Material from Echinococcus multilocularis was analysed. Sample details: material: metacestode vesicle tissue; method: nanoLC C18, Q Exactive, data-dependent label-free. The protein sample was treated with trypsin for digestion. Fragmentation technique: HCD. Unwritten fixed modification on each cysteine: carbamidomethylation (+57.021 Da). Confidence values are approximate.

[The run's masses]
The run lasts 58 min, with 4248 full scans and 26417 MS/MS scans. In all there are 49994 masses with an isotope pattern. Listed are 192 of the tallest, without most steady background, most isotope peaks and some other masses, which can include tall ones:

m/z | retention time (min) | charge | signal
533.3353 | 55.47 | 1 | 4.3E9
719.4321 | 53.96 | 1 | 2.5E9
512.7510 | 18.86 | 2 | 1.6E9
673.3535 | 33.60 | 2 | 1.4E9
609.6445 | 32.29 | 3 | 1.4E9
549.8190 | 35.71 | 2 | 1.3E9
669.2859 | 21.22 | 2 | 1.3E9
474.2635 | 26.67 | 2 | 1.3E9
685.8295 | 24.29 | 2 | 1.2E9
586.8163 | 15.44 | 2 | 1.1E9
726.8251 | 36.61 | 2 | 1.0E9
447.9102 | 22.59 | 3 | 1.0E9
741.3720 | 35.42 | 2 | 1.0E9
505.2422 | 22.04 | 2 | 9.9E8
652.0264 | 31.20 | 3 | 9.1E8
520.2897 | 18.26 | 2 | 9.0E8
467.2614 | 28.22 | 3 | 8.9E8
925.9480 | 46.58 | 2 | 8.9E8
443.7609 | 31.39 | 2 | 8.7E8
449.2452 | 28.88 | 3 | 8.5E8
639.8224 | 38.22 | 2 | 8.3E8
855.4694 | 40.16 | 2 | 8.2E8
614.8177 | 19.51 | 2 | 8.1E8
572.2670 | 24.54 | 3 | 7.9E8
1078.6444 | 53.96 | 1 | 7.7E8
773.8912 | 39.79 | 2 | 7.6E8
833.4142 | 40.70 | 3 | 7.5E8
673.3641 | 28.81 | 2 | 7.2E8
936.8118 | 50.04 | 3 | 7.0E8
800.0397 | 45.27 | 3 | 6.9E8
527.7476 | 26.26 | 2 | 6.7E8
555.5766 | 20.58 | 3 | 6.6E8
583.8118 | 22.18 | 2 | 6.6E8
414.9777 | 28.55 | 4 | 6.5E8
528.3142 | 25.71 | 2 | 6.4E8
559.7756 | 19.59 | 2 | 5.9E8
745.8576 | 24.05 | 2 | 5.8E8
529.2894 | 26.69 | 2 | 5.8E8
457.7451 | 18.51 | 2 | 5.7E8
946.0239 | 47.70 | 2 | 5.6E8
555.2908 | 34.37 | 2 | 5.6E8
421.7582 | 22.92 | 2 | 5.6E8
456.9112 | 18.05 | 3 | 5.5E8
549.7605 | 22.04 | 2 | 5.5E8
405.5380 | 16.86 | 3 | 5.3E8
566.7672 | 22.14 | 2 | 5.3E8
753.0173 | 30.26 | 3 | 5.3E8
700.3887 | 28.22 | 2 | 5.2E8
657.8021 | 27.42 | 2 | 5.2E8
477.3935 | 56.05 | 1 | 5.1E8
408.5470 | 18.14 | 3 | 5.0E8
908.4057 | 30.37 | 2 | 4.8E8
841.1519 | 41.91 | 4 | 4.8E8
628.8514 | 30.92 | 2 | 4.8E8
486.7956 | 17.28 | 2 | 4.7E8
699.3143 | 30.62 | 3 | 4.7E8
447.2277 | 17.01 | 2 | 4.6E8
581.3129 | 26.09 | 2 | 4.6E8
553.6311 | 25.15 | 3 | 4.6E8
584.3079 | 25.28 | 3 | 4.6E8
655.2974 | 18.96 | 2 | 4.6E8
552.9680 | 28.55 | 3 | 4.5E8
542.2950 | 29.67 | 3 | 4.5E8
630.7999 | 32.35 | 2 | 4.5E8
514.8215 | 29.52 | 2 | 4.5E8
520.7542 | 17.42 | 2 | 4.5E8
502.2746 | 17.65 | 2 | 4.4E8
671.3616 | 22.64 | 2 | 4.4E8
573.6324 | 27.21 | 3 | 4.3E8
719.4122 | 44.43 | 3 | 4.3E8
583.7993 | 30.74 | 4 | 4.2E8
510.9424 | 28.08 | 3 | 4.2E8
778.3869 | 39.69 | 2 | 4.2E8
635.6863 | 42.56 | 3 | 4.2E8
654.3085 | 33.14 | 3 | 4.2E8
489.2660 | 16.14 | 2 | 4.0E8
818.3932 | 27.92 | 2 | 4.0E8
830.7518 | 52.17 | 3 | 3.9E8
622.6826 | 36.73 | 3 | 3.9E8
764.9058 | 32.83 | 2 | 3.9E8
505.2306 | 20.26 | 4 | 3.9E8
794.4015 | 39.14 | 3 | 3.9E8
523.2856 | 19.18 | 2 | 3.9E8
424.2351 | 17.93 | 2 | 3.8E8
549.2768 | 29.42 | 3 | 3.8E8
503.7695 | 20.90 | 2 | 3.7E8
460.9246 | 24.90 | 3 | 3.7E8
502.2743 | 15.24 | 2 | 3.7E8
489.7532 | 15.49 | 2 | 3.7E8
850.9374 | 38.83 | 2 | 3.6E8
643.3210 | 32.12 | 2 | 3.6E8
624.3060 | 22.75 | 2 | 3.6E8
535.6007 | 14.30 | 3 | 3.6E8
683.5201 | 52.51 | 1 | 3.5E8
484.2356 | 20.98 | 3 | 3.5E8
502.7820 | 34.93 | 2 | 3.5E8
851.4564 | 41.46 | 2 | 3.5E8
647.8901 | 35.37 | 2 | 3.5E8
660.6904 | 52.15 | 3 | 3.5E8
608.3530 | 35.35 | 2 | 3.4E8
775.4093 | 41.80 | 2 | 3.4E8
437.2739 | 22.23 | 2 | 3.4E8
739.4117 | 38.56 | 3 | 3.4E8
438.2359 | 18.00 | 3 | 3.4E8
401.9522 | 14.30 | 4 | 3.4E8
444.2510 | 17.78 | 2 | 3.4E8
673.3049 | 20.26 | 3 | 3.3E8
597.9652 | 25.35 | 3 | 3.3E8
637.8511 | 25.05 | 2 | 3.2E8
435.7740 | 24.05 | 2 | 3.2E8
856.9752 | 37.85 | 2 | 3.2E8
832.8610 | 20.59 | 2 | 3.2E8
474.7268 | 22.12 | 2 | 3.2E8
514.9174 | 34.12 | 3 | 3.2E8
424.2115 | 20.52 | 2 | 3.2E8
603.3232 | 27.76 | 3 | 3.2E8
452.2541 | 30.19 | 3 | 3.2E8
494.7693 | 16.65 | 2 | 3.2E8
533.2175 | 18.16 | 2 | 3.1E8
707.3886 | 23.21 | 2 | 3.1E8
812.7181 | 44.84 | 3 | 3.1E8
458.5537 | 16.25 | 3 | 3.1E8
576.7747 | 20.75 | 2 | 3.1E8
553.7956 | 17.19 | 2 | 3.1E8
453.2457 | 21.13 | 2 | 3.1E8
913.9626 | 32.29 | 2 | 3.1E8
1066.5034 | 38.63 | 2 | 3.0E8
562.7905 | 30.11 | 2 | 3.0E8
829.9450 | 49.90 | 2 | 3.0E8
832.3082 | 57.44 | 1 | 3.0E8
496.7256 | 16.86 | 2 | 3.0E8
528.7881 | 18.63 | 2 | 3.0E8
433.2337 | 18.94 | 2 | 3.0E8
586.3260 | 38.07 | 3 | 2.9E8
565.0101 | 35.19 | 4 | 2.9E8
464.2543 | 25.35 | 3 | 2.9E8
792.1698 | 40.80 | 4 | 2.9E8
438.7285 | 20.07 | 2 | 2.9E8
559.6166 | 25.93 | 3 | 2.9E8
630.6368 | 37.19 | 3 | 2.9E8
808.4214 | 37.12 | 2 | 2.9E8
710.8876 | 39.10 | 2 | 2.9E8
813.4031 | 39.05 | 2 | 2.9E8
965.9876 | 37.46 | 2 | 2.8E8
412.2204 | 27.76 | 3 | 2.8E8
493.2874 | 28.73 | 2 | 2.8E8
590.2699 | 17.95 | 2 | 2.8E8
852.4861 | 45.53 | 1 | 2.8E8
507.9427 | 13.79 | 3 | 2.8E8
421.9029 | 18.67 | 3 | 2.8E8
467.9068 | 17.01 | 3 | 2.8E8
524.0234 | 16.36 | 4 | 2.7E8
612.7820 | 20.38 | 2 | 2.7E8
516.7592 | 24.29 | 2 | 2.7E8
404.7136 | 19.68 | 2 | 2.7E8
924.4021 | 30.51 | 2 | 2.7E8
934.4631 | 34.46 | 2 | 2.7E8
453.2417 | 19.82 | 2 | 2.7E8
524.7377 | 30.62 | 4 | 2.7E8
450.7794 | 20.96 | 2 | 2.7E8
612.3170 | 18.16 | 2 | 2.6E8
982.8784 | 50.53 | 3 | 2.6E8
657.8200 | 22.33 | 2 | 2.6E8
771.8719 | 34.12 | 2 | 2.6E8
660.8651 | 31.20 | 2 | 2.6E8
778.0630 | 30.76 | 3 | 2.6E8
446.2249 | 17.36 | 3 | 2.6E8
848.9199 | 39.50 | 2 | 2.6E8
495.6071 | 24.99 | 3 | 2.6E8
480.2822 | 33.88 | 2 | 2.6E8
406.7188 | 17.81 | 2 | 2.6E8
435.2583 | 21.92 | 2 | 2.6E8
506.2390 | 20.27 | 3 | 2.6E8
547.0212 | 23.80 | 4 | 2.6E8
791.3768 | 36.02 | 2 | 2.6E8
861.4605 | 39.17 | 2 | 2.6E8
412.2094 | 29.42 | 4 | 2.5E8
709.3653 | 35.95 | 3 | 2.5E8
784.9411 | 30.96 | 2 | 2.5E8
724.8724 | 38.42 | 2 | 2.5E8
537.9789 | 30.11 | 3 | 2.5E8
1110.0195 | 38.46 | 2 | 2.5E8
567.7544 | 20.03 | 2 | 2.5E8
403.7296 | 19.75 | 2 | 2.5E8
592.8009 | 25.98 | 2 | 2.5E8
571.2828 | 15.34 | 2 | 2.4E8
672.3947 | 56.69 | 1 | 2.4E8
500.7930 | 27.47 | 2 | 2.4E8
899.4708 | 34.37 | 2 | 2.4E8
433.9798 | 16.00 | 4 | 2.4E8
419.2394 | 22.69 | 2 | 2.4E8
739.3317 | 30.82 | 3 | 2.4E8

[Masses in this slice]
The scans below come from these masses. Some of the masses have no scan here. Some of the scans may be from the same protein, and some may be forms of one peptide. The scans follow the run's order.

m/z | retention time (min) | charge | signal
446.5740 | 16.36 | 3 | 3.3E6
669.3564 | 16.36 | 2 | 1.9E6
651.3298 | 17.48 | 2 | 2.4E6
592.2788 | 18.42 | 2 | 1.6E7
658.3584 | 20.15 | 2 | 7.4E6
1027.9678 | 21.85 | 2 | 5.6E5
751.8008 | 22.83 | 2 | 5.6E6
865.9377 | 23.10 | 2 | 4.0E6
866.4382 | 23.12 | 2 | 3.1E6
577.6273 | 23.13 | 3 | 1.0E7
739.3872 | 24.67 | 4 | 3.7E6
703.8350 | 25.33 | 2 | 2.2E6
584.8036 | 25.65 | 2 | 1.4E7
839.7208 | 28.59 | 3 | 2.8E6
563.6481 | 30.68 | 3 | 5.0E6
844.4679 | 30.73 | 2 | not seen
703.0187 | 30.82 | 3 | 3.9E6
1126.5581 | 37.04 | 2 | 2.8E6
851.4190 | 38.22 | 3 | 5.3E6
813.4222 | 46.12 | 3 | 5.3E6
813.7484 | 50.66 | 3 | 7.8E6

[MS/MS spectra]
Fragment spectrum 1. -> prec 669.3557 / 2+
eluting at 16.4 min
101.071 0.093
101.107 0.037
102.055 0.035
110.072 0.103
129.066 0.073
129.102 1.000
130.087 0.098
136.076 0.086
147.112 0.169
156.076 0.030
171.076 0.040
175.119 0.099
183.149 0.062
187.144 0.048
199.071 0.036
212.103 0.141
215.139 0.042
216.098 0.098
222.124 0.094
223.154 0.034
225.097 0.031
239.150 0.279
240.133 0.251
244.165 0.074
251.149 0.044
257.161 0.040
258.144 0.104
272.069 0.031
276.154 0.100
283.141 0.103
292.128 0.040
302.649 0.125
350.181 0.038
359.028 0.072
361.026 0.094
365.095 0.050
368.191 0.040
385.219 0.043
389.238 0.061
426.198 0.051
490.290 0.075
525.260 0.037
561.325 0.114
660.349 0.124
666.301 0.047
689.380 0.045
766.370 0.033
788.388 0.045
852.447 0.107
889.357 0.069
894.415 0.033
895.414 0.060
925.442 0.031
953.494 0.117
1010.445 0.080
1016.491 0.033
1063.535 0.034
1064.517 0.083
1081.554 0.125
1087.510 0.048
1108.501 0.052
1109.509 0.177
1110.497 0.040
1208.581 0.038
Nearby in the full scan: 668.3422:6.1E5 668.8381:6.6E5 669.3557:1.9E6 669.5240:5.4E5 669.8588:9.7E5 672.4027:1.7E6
Best candidate: QKQTYQATLEK (0.99)
Marked peaks: a(1) at 101.07 | imm(K) at 101.11 | imm(E) at 102.06 | y(1)-H2O at 129.10 | y(1)-NH3 at 130.09 | imm(Y) at 136.08 | y(1) at 147.11 | b(2)-H2O at 239.15 | b(2)-NH3 at 240.13 | b(2) at 257.16 | y(2)-H2O at 258.14 | y(2) at 276.15 | b(3)-NH3 at 368.19 | b(3) at 385.22 | y(3) at 389.24 | y(4) at 490.29 | y(5) at 561.33 | prec-H2O++ at 660.35 | y(6) at 689.38 | y(7) at 852.45 | y(8) at 953.49 | y(9)-H2O at 1063.54 | y(9)-NH3 at 1064.52 | y(9) at 1081.55

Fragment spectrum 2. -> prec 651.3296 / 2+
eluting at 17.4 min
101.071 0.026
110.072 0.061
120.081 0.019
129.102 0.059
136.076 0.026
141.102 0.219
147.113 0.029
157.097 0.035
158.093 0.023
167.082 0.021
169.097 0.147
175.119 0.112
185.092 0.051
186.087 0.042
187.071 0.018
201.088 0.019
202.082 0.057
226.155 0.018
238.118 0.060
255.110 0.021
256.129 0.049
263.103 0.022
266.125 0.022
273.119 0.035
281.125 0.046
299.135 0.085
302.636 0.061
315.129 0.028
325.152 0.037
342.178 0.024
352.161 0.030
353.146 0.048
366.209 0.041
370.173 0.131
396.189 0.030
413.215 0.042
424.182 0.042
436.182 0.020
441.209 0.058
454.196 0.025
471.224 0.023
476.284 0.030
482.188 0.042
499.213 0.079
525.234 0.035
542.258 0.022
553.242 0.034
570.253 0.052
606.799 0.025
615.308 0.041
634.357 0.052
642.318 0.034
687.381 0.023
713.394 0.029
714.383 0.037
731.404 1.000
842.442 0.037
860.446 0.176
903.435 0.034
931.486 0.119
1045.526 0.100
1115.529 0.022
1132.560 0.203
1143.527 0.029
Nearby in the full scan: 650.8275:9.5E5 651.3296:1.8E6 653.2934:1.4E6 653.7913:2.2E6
Best candidate: APSNAEPGTSTLR via the M+1 peak (0.99)
Marked peaks: a(2) at 141.10 | PS-CO internal at 157.10 | y(1)-NH3 at 158.09 | PS-H2O internal at 167.08 | b(2) at 169.10 | y(1) at 175.12 | PS internal at 185.09 | NA internal at 186.09 | AE internal at 201.09 | SN internal at 202.08 | b(3)-H2O at 238.12 | SNA-H2O internal at 255.11 | b(3) at 256.13 | SNA internal at 273.12 | PSN-H2O internal at 281.13 | PSN internal at 299.14 | NAE internal at 315.13 | a(4) at 342.18 | b(4)-H2O at 352.16 | b(4)-NH3 at 353.15 | y(7)++ at 366.21 | b(4) at 370.17 | a(5) at 413.22 | b(5)-NH3 at 424.18 | b(5) at 441.21 | y(4) at 476.28 | PSNAE internal at 499.21 | a(6) at 542.26 | b(6) at 570.25 | y(12)-NH3++ at 606.80 | y(12)++ at 615.31 | y(6) at 634.36 | prec-NH3++ at 642.32 | y(7)-H2O at 713.39 | y(7)-NH3 at 714.38 | y(7) at 731.40 | y(8)-H2O at 842.44 | y(8) at 860.45 | y(9) at 931.49 | y(10) at 1045.53 | y(11)-NH3 at 1115.53 | y(11) at 1132.56

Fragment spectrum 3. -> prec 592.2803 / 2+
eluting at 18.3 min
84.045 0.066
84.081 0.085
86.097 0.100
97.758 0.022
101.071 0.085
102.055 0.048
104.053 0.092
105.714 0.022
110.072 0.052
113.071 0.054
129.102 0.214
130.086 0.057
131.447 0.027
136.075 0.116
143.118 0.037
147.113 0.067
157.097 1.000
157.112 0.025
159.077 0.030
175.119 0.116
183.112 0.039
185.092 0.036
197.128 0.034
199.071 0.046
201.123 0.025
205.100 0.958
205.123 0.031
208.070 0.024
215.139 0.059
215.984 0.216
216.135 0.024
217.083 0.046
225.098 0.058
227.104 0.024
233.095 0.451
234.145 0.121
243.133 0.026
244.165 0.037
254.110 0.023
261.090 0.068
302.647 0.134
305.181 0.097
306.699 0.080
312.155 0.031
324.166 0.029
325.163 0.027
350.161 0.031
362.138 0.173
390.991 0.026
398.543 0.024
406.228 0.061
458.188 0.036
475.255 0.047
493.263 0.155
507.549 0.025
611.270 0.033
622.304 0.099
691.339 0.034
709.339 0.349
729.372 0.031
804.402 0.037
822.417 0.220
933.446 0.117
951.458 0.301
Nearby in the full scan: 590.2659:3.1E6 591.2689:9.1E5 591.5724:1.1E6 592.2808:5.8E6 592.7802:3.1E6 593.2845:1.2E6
Best candidate: TMELSESTASK (0.99)
Marked peaks: imm(E-H2O) at 84.05 | imm(K-NH3) at 84.08 | imm(L/I) at 86.10 | imm(E) at 102.06 | imm(M) at 104.05 | y(1)-H2O at 129.10 | y(1)-NH3 at 130.09 | y(1) at 147.11 | AS internal at 159.08 | LS-H2O internal at 183.11 | SE-H2O internal at 199.07 | LS internal at 201.12 | a(2) at 205.10 | EL-CO internal at 215.14 | y(2)-H2O at 216.14 | SE internal at 217.08 | b(2) at 233.10 | y(2) at 234.15 | EL internal at 243.13 | ME internal at 261.09 | y(6)-H2O++ at 302.65 | y(3) at 305.18 | b(3) at 362.14 | y(4) at 406.23 | y(5)-H2O at 475.26 | y(5) at 493.26 | y(6) at 622.30 | y(7) at 709.34 | y(8)-H2O at 804.40 | y(8) at 822.42 | y(9)-H2O at 933.45 | y(9) at 951.46

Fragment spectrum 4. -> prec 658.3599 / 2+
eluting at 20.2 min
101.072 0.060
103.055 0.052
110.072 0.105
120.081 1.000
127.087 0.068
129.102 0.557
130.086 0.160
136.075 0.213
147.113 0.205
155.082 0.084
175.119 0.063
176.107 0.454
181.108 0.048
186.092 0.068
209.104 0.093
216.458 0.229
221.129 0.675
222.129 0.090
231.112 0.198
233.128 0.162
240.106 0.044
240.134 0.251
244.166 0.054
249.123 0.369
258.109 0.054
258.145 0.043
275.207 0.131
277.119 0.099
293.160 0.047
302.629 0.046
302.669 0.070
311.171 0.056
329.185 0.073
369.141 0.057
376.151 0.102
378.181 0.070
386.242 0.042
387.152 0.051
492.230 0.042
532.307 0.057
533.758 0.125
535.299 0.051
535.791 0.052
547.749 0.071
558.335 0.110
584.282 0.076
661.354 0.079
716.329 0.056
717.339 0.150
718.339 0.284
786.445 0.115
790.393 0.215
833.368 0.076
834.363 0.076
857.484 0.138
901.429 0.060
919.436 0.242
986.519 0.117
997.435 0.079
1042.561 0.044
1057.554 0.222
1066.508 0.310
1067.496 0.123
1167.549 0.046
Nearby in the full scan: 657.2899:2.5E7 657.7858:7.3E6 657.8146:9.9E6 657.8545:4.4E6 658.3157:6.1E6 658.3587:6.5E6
Best candidate: EKAEAEVAALQR via the M+1 peak (0.80); something unlisted (0.20)
Marked peaks: imm(Q) at 101.07 | y(1) at 175.12 | b(2)-H2O at 240.13 | b(2) at 258.15 | b(3)-H2O at 311.17 | b(3) at 329.19 | y(5) at 558.34 | y(7) at 786.45 | y(8) at 857.48 | y(9) at 986.52 | y(10) at 1057.55

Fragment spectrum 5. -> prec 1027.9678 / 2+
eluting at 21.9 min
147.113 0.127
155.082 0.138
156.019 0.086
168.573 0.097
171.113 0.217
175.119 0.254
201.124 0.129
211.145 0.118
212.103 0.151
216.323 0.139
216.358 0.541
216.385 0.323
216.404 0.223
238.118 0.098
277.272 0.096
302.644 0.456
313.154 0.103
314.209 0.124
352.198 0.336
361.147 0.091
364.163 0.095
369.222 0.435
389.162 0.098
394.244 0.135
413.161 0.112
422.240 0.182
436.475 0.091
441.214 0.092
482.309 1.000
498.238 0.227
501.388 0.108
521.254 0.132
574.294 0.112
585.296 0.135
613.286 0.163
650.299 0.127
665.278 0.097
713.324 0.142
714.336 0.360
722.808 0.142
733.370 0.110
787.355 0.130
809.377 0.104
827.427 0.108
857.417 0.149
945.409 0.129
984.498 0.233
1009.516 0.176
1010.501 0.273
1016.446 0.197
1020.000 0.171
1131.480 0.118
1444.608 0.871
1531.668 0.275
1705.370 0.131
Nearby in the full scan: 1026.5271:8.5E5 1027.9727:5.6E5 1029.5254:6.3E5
Best candidate: TPGGPLSPSEDASAHETMNR via the M+1 peak (0.99)
Marked peaks: a(2) at 171.11 | y(1) at 175.12 | PGG internal at 212.10 | b(3)-H2O at 238.12 | b(4) at 313.15 | PGGPL internal at 422.24 | y(4) at 521.25 | y(5) at 650.30 | y(12)-H2O++ at 665.28 | y(13)++ at 722.81 | y(6) at 787.36 | y(8) at 945.41 | y(9) at 1016.45 | y(10) at 1131.48 | y(13) at 1444.61 | y(14) at 1531.67

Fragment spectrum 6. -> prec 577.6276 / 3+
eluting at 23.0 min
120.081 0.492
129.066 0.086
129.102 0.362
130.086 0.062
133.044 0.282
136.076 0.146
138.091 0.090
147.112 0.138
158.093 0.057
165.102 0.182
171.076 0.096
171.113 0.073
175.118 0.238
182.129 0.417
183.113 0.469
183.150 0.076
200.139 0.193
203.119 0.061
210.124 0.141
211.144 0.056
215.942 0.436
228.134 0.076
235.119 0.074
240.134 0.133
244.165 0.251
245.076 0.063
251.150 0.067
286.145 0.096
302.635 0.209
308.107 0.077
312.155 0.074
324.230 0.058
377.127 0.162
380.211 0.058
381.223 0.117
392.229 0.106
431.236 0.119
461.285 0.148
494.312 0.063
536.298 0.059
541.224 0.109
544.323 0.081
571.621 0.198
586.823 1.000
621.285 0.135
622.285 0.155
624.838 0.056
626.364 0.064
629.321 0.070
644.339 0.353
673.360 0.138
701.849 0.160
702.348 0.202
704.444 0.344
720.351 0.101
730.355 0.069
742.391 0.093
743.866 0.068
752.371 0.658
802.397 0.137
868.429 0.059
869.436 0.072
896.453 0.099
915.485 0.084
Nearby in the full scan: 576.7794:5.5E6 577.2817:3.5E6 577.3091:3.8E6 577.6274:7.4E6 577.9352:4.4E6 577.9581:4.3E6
Best candidate: QVTDDTRIEELQQR (0.99)
Marked peaks: y(1)-NH3 at 158.09 | y(1) at 175.12 | a(2) at 200.14 | b(2)-H2O at 210.12 | b(2) at 228.13 | b(3)-NH3 at 312.16 | y(3) at 431.24 | y(8)++ at 536.30 | b(5)-H2O at 541.22 | y(4) at 544.32 | prec-H2O+++ at 571.62 | y(9)++ at 586.82 | y(10)++ at 644.34 | y(5) at 673.36 | y(11)++ at 701.85 | y(11)++ iso1 at 702.35 | y(12)-NH3++ at 743.87 | y(12)++ at 752.37 | y(6) at 802.40 | y(7) at 915.49

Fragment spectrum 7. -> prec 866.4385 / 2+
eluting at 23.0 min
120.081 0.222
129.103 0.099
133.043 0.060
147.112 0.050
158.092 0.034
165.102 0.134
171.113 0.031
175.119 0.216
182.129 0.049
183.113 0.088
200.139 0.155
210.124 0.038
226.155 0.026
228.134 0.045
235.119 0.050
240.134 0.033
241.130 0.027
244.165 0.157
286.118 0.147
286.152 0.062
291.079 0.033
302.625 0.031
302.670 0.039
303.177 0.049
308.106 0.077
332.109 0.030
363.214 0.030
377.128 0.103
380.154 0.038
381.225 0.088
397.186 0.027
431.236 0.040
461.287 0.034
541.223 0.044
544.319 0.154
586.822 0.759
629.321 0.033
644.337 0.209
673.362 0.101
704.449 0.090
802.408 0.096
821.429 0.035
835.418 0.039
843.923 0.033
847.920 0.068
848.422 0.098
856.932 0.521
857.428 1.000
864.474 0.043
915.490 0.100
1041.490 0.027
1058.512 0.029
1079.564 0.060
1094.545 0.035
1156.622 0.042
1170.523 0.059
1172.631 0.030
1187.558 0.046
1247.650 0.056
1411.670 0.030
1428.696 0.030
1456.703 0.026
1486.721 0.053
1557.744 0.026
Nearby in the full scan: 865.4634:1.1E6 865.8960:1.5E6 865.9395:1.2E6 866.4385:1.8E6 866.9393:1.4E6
Best candidate: QVTDDTRIEELQQR via the M+1 peak (0.99)
Marked peaks: y(1)-NH3 at 158.09 | y(1) at 175.12 | a(2) at 200.14 | b(2)-H2O at 210.12 | b(2) at 228.13 | y(2)-NH3 at 286.15 | y(2) at 303.18 | TDD internal at 332.11 | y(3) at 431.24 | b(5)-H2O at 541.22 | y(4) at 544.32 | y(9)++ at 586.82 | y(10)++ at 644.34 | y(5) at 673.36 | y(6) at 802.41 | prec-H2O++ at 856.93 | prec-NH3++ at 857.43 | y(7) at 915.49 | b(9)-NH3 at 1041.49 | b(9) at 1058.51 | b(10)-NH3 at 1170.52 | y(9) at 1172.63 | b(10) at 1187.56 | b(12)-NH3 at 1411.67 | b(12) at 1428.70 | y(12)-NH3 at 1486.72

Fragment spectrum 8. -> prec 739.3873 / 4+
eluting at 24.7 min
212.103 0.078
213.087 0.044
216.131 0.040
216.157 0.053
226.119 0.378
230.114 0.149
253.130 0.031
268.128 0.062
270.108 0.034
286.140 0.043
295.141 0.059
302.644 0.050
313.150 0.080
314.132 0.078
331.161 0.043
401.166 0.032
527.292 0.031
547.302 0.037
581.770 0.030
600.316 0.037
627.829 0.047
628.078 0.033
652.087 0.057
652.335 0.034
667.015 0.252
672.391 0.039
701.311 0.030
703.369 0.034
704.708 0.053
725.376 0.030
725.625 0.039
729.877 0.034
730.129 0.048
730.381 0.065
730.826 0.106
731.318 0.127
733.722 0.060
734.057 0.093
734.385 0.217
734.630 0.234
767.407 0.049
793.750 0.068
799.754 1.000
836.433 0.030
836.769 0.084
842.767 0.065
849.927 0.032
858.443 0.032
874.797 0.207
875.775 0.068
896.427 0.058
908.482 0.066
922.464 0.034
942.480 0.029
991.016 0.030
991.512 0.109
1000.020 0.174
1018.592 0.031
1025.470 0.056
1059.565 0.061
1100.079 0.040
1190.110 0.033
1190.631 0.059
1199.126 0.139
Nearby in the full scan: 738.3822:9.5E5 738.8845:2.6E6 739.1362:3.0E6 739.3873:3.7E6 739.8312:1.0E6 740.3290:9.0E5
Best candidate: QTTPQPTSLPSVSSASSSRPPRPVSSASR via the M+2 peak (0.90)
Marked peaks: b(2)-H2O at 212.10 | b(2)-NH3 at 213.09 | PQ internal at 226.12 | b(2) at 230.11 | PTS-H2O internal at 268.13 | PTS internal at 286.14 | b(3)-H2O at 313.15 | b(3)-NH3 at 314.13 | b(3) at 331.16 | y(10)++ at 527.29 | y(20)+++ at 667.02 | y(7) at 703.37 | y(21)+++ at 704.71 | y(22)+++ at 733.72 | y(22)+++ iso1 at 734.06 | prec-H2O++++ at 734.39 | prec-NH3++++ at 734.63 | y(23)+++ at 767.41 | y(24)+++ at 799.75 | y(17)-NH3++ at 849.93 | y(17)++ at 858.44 | y(26)+++ at 874.80 | y(27)+++ at 908.48 | y(19)-H2O++ at 942.48 | y(20)-H2O++ at 991.02 | y(20)-NH3++ at 991.51 | y(20)++ at 1000.02 | y(22)++ at 1100.08 | y(24)-H2O++ at 1190.11 | y(24)++ at 1199.13

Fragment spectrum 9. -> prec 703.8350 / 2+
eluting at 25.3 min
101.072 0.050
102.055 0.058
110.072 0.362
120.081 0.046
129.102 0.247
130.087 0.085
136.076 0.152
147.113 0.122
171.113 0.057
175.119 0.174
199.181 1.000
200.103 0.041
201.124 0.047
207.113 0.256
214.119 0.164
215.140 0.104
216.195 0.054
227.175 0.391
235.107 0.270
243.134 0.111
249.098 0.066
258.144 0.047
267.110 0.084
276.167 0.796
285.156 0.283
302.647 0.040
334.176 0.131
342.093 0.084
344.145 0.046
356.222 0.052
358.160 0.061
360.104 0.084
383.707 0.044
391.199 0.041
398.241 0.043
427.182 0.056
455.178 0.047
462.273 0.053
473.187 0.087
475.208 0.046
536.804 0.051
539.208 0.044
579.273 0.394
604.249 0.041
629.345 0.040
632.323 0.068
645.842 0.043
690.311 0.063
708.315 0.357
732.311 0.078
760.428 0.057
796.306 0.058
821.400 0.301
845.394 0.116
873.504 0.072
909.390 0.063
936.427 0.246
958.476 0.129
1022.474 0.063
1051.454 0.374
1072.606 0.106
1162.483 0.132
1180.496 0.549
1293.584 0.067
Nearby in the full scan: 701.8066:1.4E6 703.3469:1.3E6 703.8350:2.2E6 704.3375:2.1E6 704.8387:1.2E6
Best candidate: LLEDDLESTDTR (0.99)
Marked peaks: imm(E) at 102.06 | y(1) at 175.12 | a(2) at 199.18 | LE-CO internal at 215.14 | b(2) at 227.18 | LE internal at 243.13 | y(2) at 276.17 | EDD-H2O internal at 342.09 | DDL internal at 344.15 | b(3) at 356.22 | LED internal at 358.16 | EDD internal at 360.10 | LEDD internal at 473.19 | y(5) at 579.27 | y(6)-H2O at 690.31 | y(6) at 708.32 | y(7) at 821.40 | y(8) at 936.43 | y(9) at 1051.45 | y(10)-H2O at 1162.48 | y(10) at 1180.50 | y(11) at 1293.58
Likely interfering peptide: AYVAQLKDQLEK [z=2] - y(1) at 147.11 | b(2) at 235.11 | b(3) at 334.18 | y(5) at 632.32 | y(7) at 873.50 | y(9) at 1072.61

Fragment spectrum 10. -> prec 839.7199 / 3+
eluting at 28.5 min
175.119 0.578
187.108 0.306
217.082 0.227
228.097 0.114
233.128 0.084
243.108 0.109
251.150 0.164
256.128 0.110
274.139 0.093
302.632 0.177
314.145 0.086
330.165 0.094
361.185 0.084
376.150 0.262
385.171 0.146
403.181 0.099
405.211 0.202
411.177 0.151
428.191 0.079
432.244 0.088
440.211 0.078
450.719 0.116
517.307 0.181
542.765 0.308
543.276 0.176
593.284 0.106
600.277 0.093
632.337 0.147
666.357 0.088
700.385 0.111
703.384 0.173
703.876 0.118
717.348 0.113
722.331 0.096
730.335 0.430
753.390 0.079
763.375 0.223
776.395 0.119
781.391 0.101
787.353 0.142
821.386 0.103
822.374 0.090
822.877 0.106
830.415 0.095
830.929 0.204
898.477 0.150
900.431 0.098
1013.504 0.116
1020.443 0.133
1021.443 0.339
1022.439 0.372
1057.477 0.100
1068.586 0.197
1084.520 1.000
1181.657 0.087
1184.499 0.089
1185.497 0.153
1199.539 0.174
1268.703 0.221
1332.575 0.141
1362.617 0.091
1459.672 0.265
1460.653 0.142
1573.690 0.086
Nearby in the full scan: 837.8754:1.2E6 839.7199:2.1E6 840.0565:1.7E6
Best candidate: SVSELNNQANPYDPSHMDTLQR via the M+1 peak (0.95)
Marked peaks: y(1) at 175.12 | b(2) at 187.11 | SE internal at 217.08 | NQ internal at 243.11 | b(3)-H2O at 256.13 | b(3) at 274.14 | NQA internal at 314.15 | SEL internal at 330.17 | PYD internal at 376.15 | b(4)-H2O at 385.17 | b(4) at 403.18 | NNQA internal at 428.19 | y(7)++ at 450.72 | y(4) at 517.31 | y(9)++ at 542.77 | y(10)++ at 600.28 | y(5) at 632.34 | y(12)++ at 730.34 | y(6) at 763.38 | y(13)++ at 787.35 | y(14)++ at 822.88 | y(7) at 900.43 | b(10) at 1057.48 | y(9) at 1084.52 | y(10) at 1199.54 | y(11) at 1362.62 | y(12) at 1459.67 | y(13) at 1573.69

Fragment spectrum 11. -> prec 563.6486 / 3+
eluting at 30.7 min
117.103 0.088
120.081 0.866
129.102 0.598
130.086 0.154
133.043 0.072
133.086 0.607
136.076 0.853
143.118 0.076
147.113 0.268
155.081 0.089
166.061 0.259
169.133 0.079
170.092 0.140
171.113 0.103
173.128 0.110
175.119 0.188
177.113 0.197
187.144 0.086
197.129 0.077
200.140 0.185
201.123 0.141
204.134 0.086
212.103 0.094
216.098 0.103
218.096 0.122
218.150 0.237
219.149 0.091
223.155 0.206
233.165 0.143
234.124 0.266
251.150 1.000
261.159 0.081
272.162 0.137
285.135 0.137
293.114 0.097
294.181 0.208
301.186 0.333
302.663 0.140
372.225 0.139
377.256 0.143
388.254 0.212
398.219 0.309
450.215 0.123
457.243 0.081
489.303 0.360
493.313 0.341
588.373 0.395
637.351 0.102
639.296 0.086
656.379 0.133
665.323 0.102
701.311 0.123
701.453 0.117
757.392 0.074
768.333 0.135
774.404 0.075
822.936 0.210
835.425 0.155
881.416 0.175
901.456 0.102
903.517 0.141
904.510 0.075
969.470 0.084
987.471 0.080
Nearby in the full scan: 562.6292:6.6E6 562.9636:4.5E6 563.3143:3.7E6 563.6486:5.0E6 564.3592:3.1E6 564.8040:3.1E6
Best candidate: KAPPVYEDSLVTGLAK via the M+1 peak (0.99)
Marked peaks: y(1)-H2O at 129.10 | y(1)-NH3 at 130.09 | imm(Y) at 136.08 | y(1) at 147.11 | b(2) at 200.14 | y(2)-NH3 at 201.12 | y(2) at 218.15 | TGL internal at 272.16 | PPV internal at 294.18 | y(4) at 388.25 | PPVY internal at 457.24 | y(5) at 489.30 | b(5) at 493.31 | y(6) at 588.37 | b(6) at 656.38 | PPVYED internal at 701.31 | y(7) at 701.45 | y(9) at 903.52 | b(9)-H2O at 969.47 | b(9) at 987.47

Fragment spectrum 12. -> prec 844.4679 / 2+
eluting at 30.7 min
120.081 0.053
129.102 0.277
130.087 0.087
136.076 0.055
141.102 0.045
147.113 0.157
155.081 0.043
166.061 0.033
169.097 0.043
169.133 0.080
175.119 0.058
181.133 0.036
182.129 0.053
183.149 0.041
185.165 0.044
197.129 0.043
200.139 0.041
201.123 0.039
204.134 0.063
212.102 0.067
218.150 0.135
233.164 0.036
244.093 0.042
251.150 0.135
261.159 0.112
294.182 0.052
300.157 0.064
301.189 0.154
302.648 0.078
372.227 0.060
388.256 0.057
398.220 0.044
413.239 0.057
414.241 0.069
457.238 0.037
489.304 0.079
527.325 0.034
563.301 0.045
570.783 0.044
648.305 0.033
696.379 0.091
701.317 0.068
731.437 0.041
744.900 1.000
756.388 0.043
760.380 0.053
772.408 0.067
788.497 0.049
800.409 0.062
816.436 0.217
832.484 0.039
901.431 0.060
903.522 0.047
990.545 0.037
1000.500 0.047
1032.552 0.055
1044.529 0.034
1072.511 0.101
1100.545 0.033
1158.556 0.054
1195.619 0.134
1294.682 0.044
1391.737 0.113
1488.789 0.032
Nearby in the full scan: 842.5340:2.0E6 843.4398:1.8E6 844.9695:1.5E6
Best candidate: KAPPVYEDSLVTGLAK (0.99)
Marked peaks: y(1)-H2O at 129.10 | y(1)-NH3 at 130.09 | imm(Y) at 136.08 | AP-CO internal at 141.10 | y(1) at 147.11 | AP internal at 169.10 | PV-CO internal at 169.13 | b(2)-H2O at 182.13 | PV internal at 197.13 | b(2) at 200.14 | y(2)-NH3 at 201.12 | y(2) at 218.15 | PPV internal at 294.18 | y(4) at 388.26 | y(5) at 489.30 | y(13)++ at 696.38 | PPVYED internal at 701.32 | y(14)++ at 744.90 | y(8) at 788.50 | y(9) at 903.52 | y(10) at 1032.55 | b(10) at 1100.55 | y(11) at 1195.62 | y(12) at 1294.68 | y(13) at 1391.74 | y(14) at 1488.79

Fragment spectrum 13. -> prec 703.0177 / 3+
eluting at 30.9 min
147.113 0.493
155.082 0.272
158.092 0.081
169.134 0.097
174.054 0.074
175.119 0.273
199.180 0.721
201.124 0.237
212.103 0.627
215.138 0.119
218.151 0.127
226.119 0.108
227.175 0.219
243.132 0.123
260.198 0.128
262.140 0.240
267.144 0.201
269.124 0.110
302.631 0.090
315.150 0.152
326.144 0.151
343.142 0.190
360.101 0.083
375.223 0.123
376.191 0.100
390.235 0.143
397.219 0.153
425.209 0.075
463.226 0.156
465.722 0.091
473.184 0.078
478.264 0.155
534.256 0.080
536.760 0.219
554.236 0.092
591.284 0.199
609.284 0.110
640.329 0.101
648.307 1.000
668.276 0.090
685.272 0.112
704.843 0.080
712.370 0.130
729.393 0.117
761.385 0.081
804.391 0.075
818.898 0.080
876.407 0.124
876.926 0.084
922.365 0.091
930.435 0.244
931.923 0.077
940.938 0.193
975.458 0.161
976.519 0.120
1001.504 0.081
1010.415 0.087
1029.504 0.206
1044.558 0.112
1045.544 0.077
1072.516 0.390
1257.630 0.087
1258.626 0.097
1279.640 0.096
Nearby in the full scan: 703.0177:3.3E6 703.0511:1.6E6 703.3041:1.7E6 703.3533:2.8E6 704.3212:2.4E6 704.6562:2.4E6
Best candidate: LLEDDLESTDTRLTDATAK (0.99)
Marked peaks: y(1) at 147.11 | a(2) at 199.18 | y(2)-NH3 at 201.12 | y(2) at 218.15 | b(2) at 227.18 | EDD internal at 360.10 | y(4) at 390.24 | LEDD internal at 473.18 | y(12)++ at 640.33 | y(13)++ at 704.84 | y(14)++ at 761.39 | y(15)++ at 818.90 | y(16)++ at 876.41 | y(17)-H2O++ at 931.92 | y(17)++ at 940.94 | y(12) at 1279.64

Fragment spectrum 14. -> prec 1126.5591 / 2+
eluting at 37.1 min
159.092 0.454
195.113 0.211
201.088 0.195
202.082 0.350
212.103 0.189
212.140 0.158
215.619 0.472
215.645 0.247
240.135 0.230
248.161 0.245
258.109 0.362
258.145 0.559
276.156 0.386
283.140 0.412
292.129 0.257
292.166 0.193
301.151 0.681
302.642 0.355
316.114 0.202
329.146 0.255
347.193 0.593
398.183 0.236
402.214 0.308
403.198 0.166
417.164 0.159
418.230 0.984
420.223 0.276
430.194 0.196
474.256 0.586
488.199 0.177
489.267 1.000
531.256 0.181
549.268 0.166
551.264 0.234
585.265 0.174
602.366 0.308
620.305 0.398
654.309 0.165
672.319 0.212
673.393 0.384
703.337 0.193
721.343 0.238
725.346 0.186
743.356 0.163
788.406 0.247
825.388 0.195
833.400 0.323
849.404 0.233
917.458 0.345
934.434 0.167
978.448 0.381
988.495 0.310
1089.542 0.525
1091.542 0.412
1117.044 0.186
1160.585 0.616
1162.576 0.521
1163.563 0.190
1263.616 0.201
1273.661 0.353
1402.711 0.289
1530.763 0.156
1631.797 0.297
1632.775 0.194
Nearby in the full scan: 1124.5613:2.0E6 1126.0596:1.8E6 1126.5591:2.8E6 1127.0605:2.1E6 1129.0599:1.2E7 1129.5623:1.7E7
Best candidate: KYQEATQELATAEDALAAAEK via the M+1 peak (0.99)
Marked peaks: EA internal at 201.09 | QE internal at 258.11 | y(2)-H2O at 258.15 | y(2) at 276.16 | ATQ-H2O internal at 283.14 | YQ internal at 292.13 | b(2) at 292.17 | ATQ internal at 301.15 | AED internal at 316.11 | QEA internal at 329.15 | y(3) at 347.19 | b(3)-H2O at 402.21 | b(3)-NH3 at 403.20 | TAED internal at 417.16 | y(4) at 418.23 | b(3) at 420.22 | QEAT internal at 430.19 | y(5) at 489.27 | b(4)-H2O at 531.26 | b(4) at 549.27 | b(5) at 620.31 | y(7) at 673.39 | b(6)-H2O at 703.34 | b(6) at 721.34 | y(8) at 788.41 | b(15)++ at 825.39 | b(7) at 849.40 | y(9) at 917.46 | b(8) at 978.45 | y(10) at 988.50 | y(11) at 1089.54 | b(9) at 1091.54 | prec-H2O++ at 1117.04 | y(12) at 1160.59 | b(10) at 1162.58 | b(11) at 1263.62 | y(13) at 1273.66 | y(14) at 1402.71 | y(15) at 1530.76 | y(16) at 1631.80

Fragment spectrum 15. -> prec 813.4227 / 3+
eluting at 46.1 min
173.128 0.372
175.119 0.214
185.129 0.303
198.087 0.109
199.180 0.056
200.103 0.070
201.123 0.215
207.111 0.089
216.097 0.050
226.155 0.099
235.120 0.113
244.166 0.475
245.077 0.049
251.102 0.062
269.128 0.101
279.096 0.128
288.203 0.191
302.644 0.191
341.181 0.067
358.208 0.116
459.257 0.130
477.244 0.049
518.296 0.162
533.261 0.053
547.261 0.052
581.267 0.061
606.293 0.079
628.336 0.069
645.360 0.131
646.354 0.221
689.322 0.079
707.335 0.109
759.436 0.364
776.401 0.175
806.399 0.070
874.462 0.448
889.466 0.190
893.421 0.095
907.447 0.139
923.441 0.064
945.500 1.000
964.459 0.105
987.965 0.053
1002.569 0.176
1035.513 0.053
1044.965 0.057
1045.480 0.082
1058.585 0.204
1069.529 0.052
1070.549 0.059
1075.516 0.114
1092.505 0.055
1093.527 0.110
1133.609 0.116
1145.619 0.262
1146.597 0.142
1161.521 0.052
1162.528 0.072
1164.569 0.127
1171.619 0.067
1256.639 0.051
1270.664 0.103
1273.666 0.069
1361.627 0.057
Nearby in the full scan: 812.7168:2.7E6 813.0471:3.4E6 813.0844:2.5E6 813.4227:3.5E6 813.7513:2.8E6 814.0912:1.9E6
Best candidate: TVPHLEETWAQSIADLQTELR via the M+1 peak (0.90)
Marked peaks: a(2) at 173.13 | y(1) at 175.12 | IA internal at 185.13 | QS-H2O internal at 198.09 | AQ internal at 200.10 | b(2) at 201.12 | QS internal at 216.10 | PH internal at 235.12 | y(2) at 288.20 | PHLE internal at 477.24 | y(4) at 518.30 | b(9)++ at 547.26 | y(5)-H2O at 628.34 | y(5) at 646.35 | PHLEET internal at 707.34 | y(6) at 759.44 | b(7) at 806.40 | y(7) at 874.46 | b(8) at 907.45 | y(8) at 945.50 | y(9) at 1058.59 | y(18)++ at 1070.55 | b(19)++ at 1075.52 | b(9) at 1093.53 | y(10) at 1145.62 | b(10) at 1164.57 | y(11)-NH3 at 1256.64 | y(11) at 1273.67 | b(12)-H2O at 1361.63

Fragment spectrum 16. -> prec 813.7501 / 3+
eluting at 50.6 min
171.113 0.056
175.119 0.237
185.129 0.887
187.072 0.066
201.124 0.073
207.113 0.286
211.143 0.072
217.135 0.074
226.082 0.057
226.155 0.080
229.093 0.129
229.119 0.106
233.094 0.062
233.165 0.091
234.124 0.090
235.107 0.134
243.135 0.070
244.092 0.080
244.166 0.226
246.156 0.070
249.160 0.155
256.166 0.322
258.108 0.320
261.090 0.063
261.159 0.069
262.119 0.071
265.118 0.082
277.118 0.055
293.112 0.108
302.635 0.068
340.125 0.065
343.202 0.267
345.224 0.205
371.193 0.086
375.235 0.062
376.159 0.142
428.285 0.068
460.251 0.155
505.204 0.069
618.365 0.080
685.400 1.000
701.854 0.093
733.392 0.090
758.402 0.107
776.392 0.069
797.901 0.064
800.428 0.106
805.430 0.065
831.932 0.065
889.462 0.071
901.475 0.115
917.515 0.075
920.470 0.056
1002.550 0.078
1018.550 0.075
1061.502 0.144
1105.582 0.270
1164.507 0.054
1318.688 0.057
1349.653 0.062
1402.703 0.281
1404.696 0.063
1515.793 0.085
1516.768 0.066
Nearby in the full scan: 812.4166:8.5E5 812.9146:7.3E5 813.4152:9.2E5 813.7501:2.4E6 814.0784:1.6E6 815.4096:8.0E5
Best candidate: AGEIVEMLFENVSTAIDKDSIR via the M+2 peak (0.99)
Marked peaks: y(1) at 175.12 | b(3) at 258.11 | b(4) at 371.19 | y(3) at 375.24 | y(5) at 618.37 | y(6) at 733.39 | y(14)++ at 797.90 | y(8) at 917.52 | y(9) at 1018.55 | y(10) at 1105.58 | y(12) at 1318.69

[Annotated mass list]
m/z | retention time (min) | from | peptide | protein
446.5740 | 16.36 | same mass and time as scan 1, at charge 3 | QKQTYQATLEK | tpm2
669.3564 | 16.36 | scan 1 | QKQTYQATLEK | tpm2
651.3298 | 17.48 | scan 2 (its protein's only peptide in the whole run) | APSNAEPGTSTLR via the M+1 peak | Protein F37C4.5 (A0A068YA85) (rests on one peptide)
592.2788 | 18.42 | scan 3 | TMELSESTASK | tpm2
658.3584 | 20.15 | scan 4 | EKAEAEVAALQR via the M+1 peak (uncertain) | tpm2, if the peptide is right
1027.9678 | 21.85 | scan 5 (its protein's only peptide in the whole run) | TPGGPLSPSEDASAHETMNR via the M+1 peak | Protein F37C4.5 (A0A068YA85) (rests on one peptide)
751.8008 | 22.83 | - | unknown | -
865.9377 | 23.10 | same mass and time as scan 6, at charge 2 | QVTDDTRIEELQQR | tpm2
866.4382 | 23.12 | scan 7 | QVTDDTRIEELQQR via the M+1 peak | tpm2
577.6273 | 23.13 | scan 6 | QVTDDTRIEELQQR | tpm2
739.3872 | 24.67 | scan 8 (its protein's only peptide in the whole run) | QTTPQPTSLPSVSSASSSRPPRPVSSASR via the M+2 peak | Protein F37C4.5 (A0A068YA85) (rests on one peptide)
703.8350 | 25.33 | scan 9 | LLEDDLESTDTR | tpm2
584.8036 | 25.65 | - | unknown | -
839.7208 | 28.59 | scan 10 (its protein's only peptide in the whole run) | SVSELNNQANPYDPSHMDTLQR via the M+1 peak | Protein F37C4.5 (A0A068YA85) (rests on one peptide)
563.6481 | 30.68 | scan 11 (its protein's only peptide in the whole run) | KAPPVYEDSLVTGLAK via the M+1 peak | Protein F37C4.5 (A0A068YA85) (rests on one peptide)
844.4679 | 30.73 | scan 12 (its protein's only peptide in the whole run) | KAPPVYEDSLVTGLAK | Protein F37C4.5 (A0A068YA85) (rests on one peptide)
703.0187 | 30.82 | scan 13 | LLEDDLESTDTRLTDATAK | tpm2
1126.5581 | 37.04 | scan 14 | KYQEATQELATAEDALAAAEK via the M+1 peak | tpm2
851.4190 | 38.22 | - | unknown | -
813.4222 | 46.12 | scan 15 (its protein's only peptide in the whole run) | TVPHLEETWAQSIADLQTELR via the M+1 peak | Protein F37C4.5 (A0A068YA85) (rests on one peptide)
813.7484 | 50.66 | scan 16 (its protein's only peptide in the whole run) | AGEIVEMLFENVSTAIDKDSIR via the M+2 peak | Protein F37C4.5 (A0A068YA85) (rests on one peptide)

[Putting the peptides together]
- Scans 1, 3, 6, 7, 9, 13 and 14: 6 peptides of Tropomyosin 2 (tpm2, B8ZWJ6). These scans cover residues 61-79, 101-114, 128-148 and 173-194 of its 251 residues. Scan 4 may belong here too.
- Scans 2, 5, 8, 10, 11, 12, 15 and 16: 7 peptides of Protein F37C4.5 (A0A068YA85). These scans cover residues 343-362, 412-433, 451-471, 535-550, 552-573, 711-739 and 780-792 of its 1050 residues.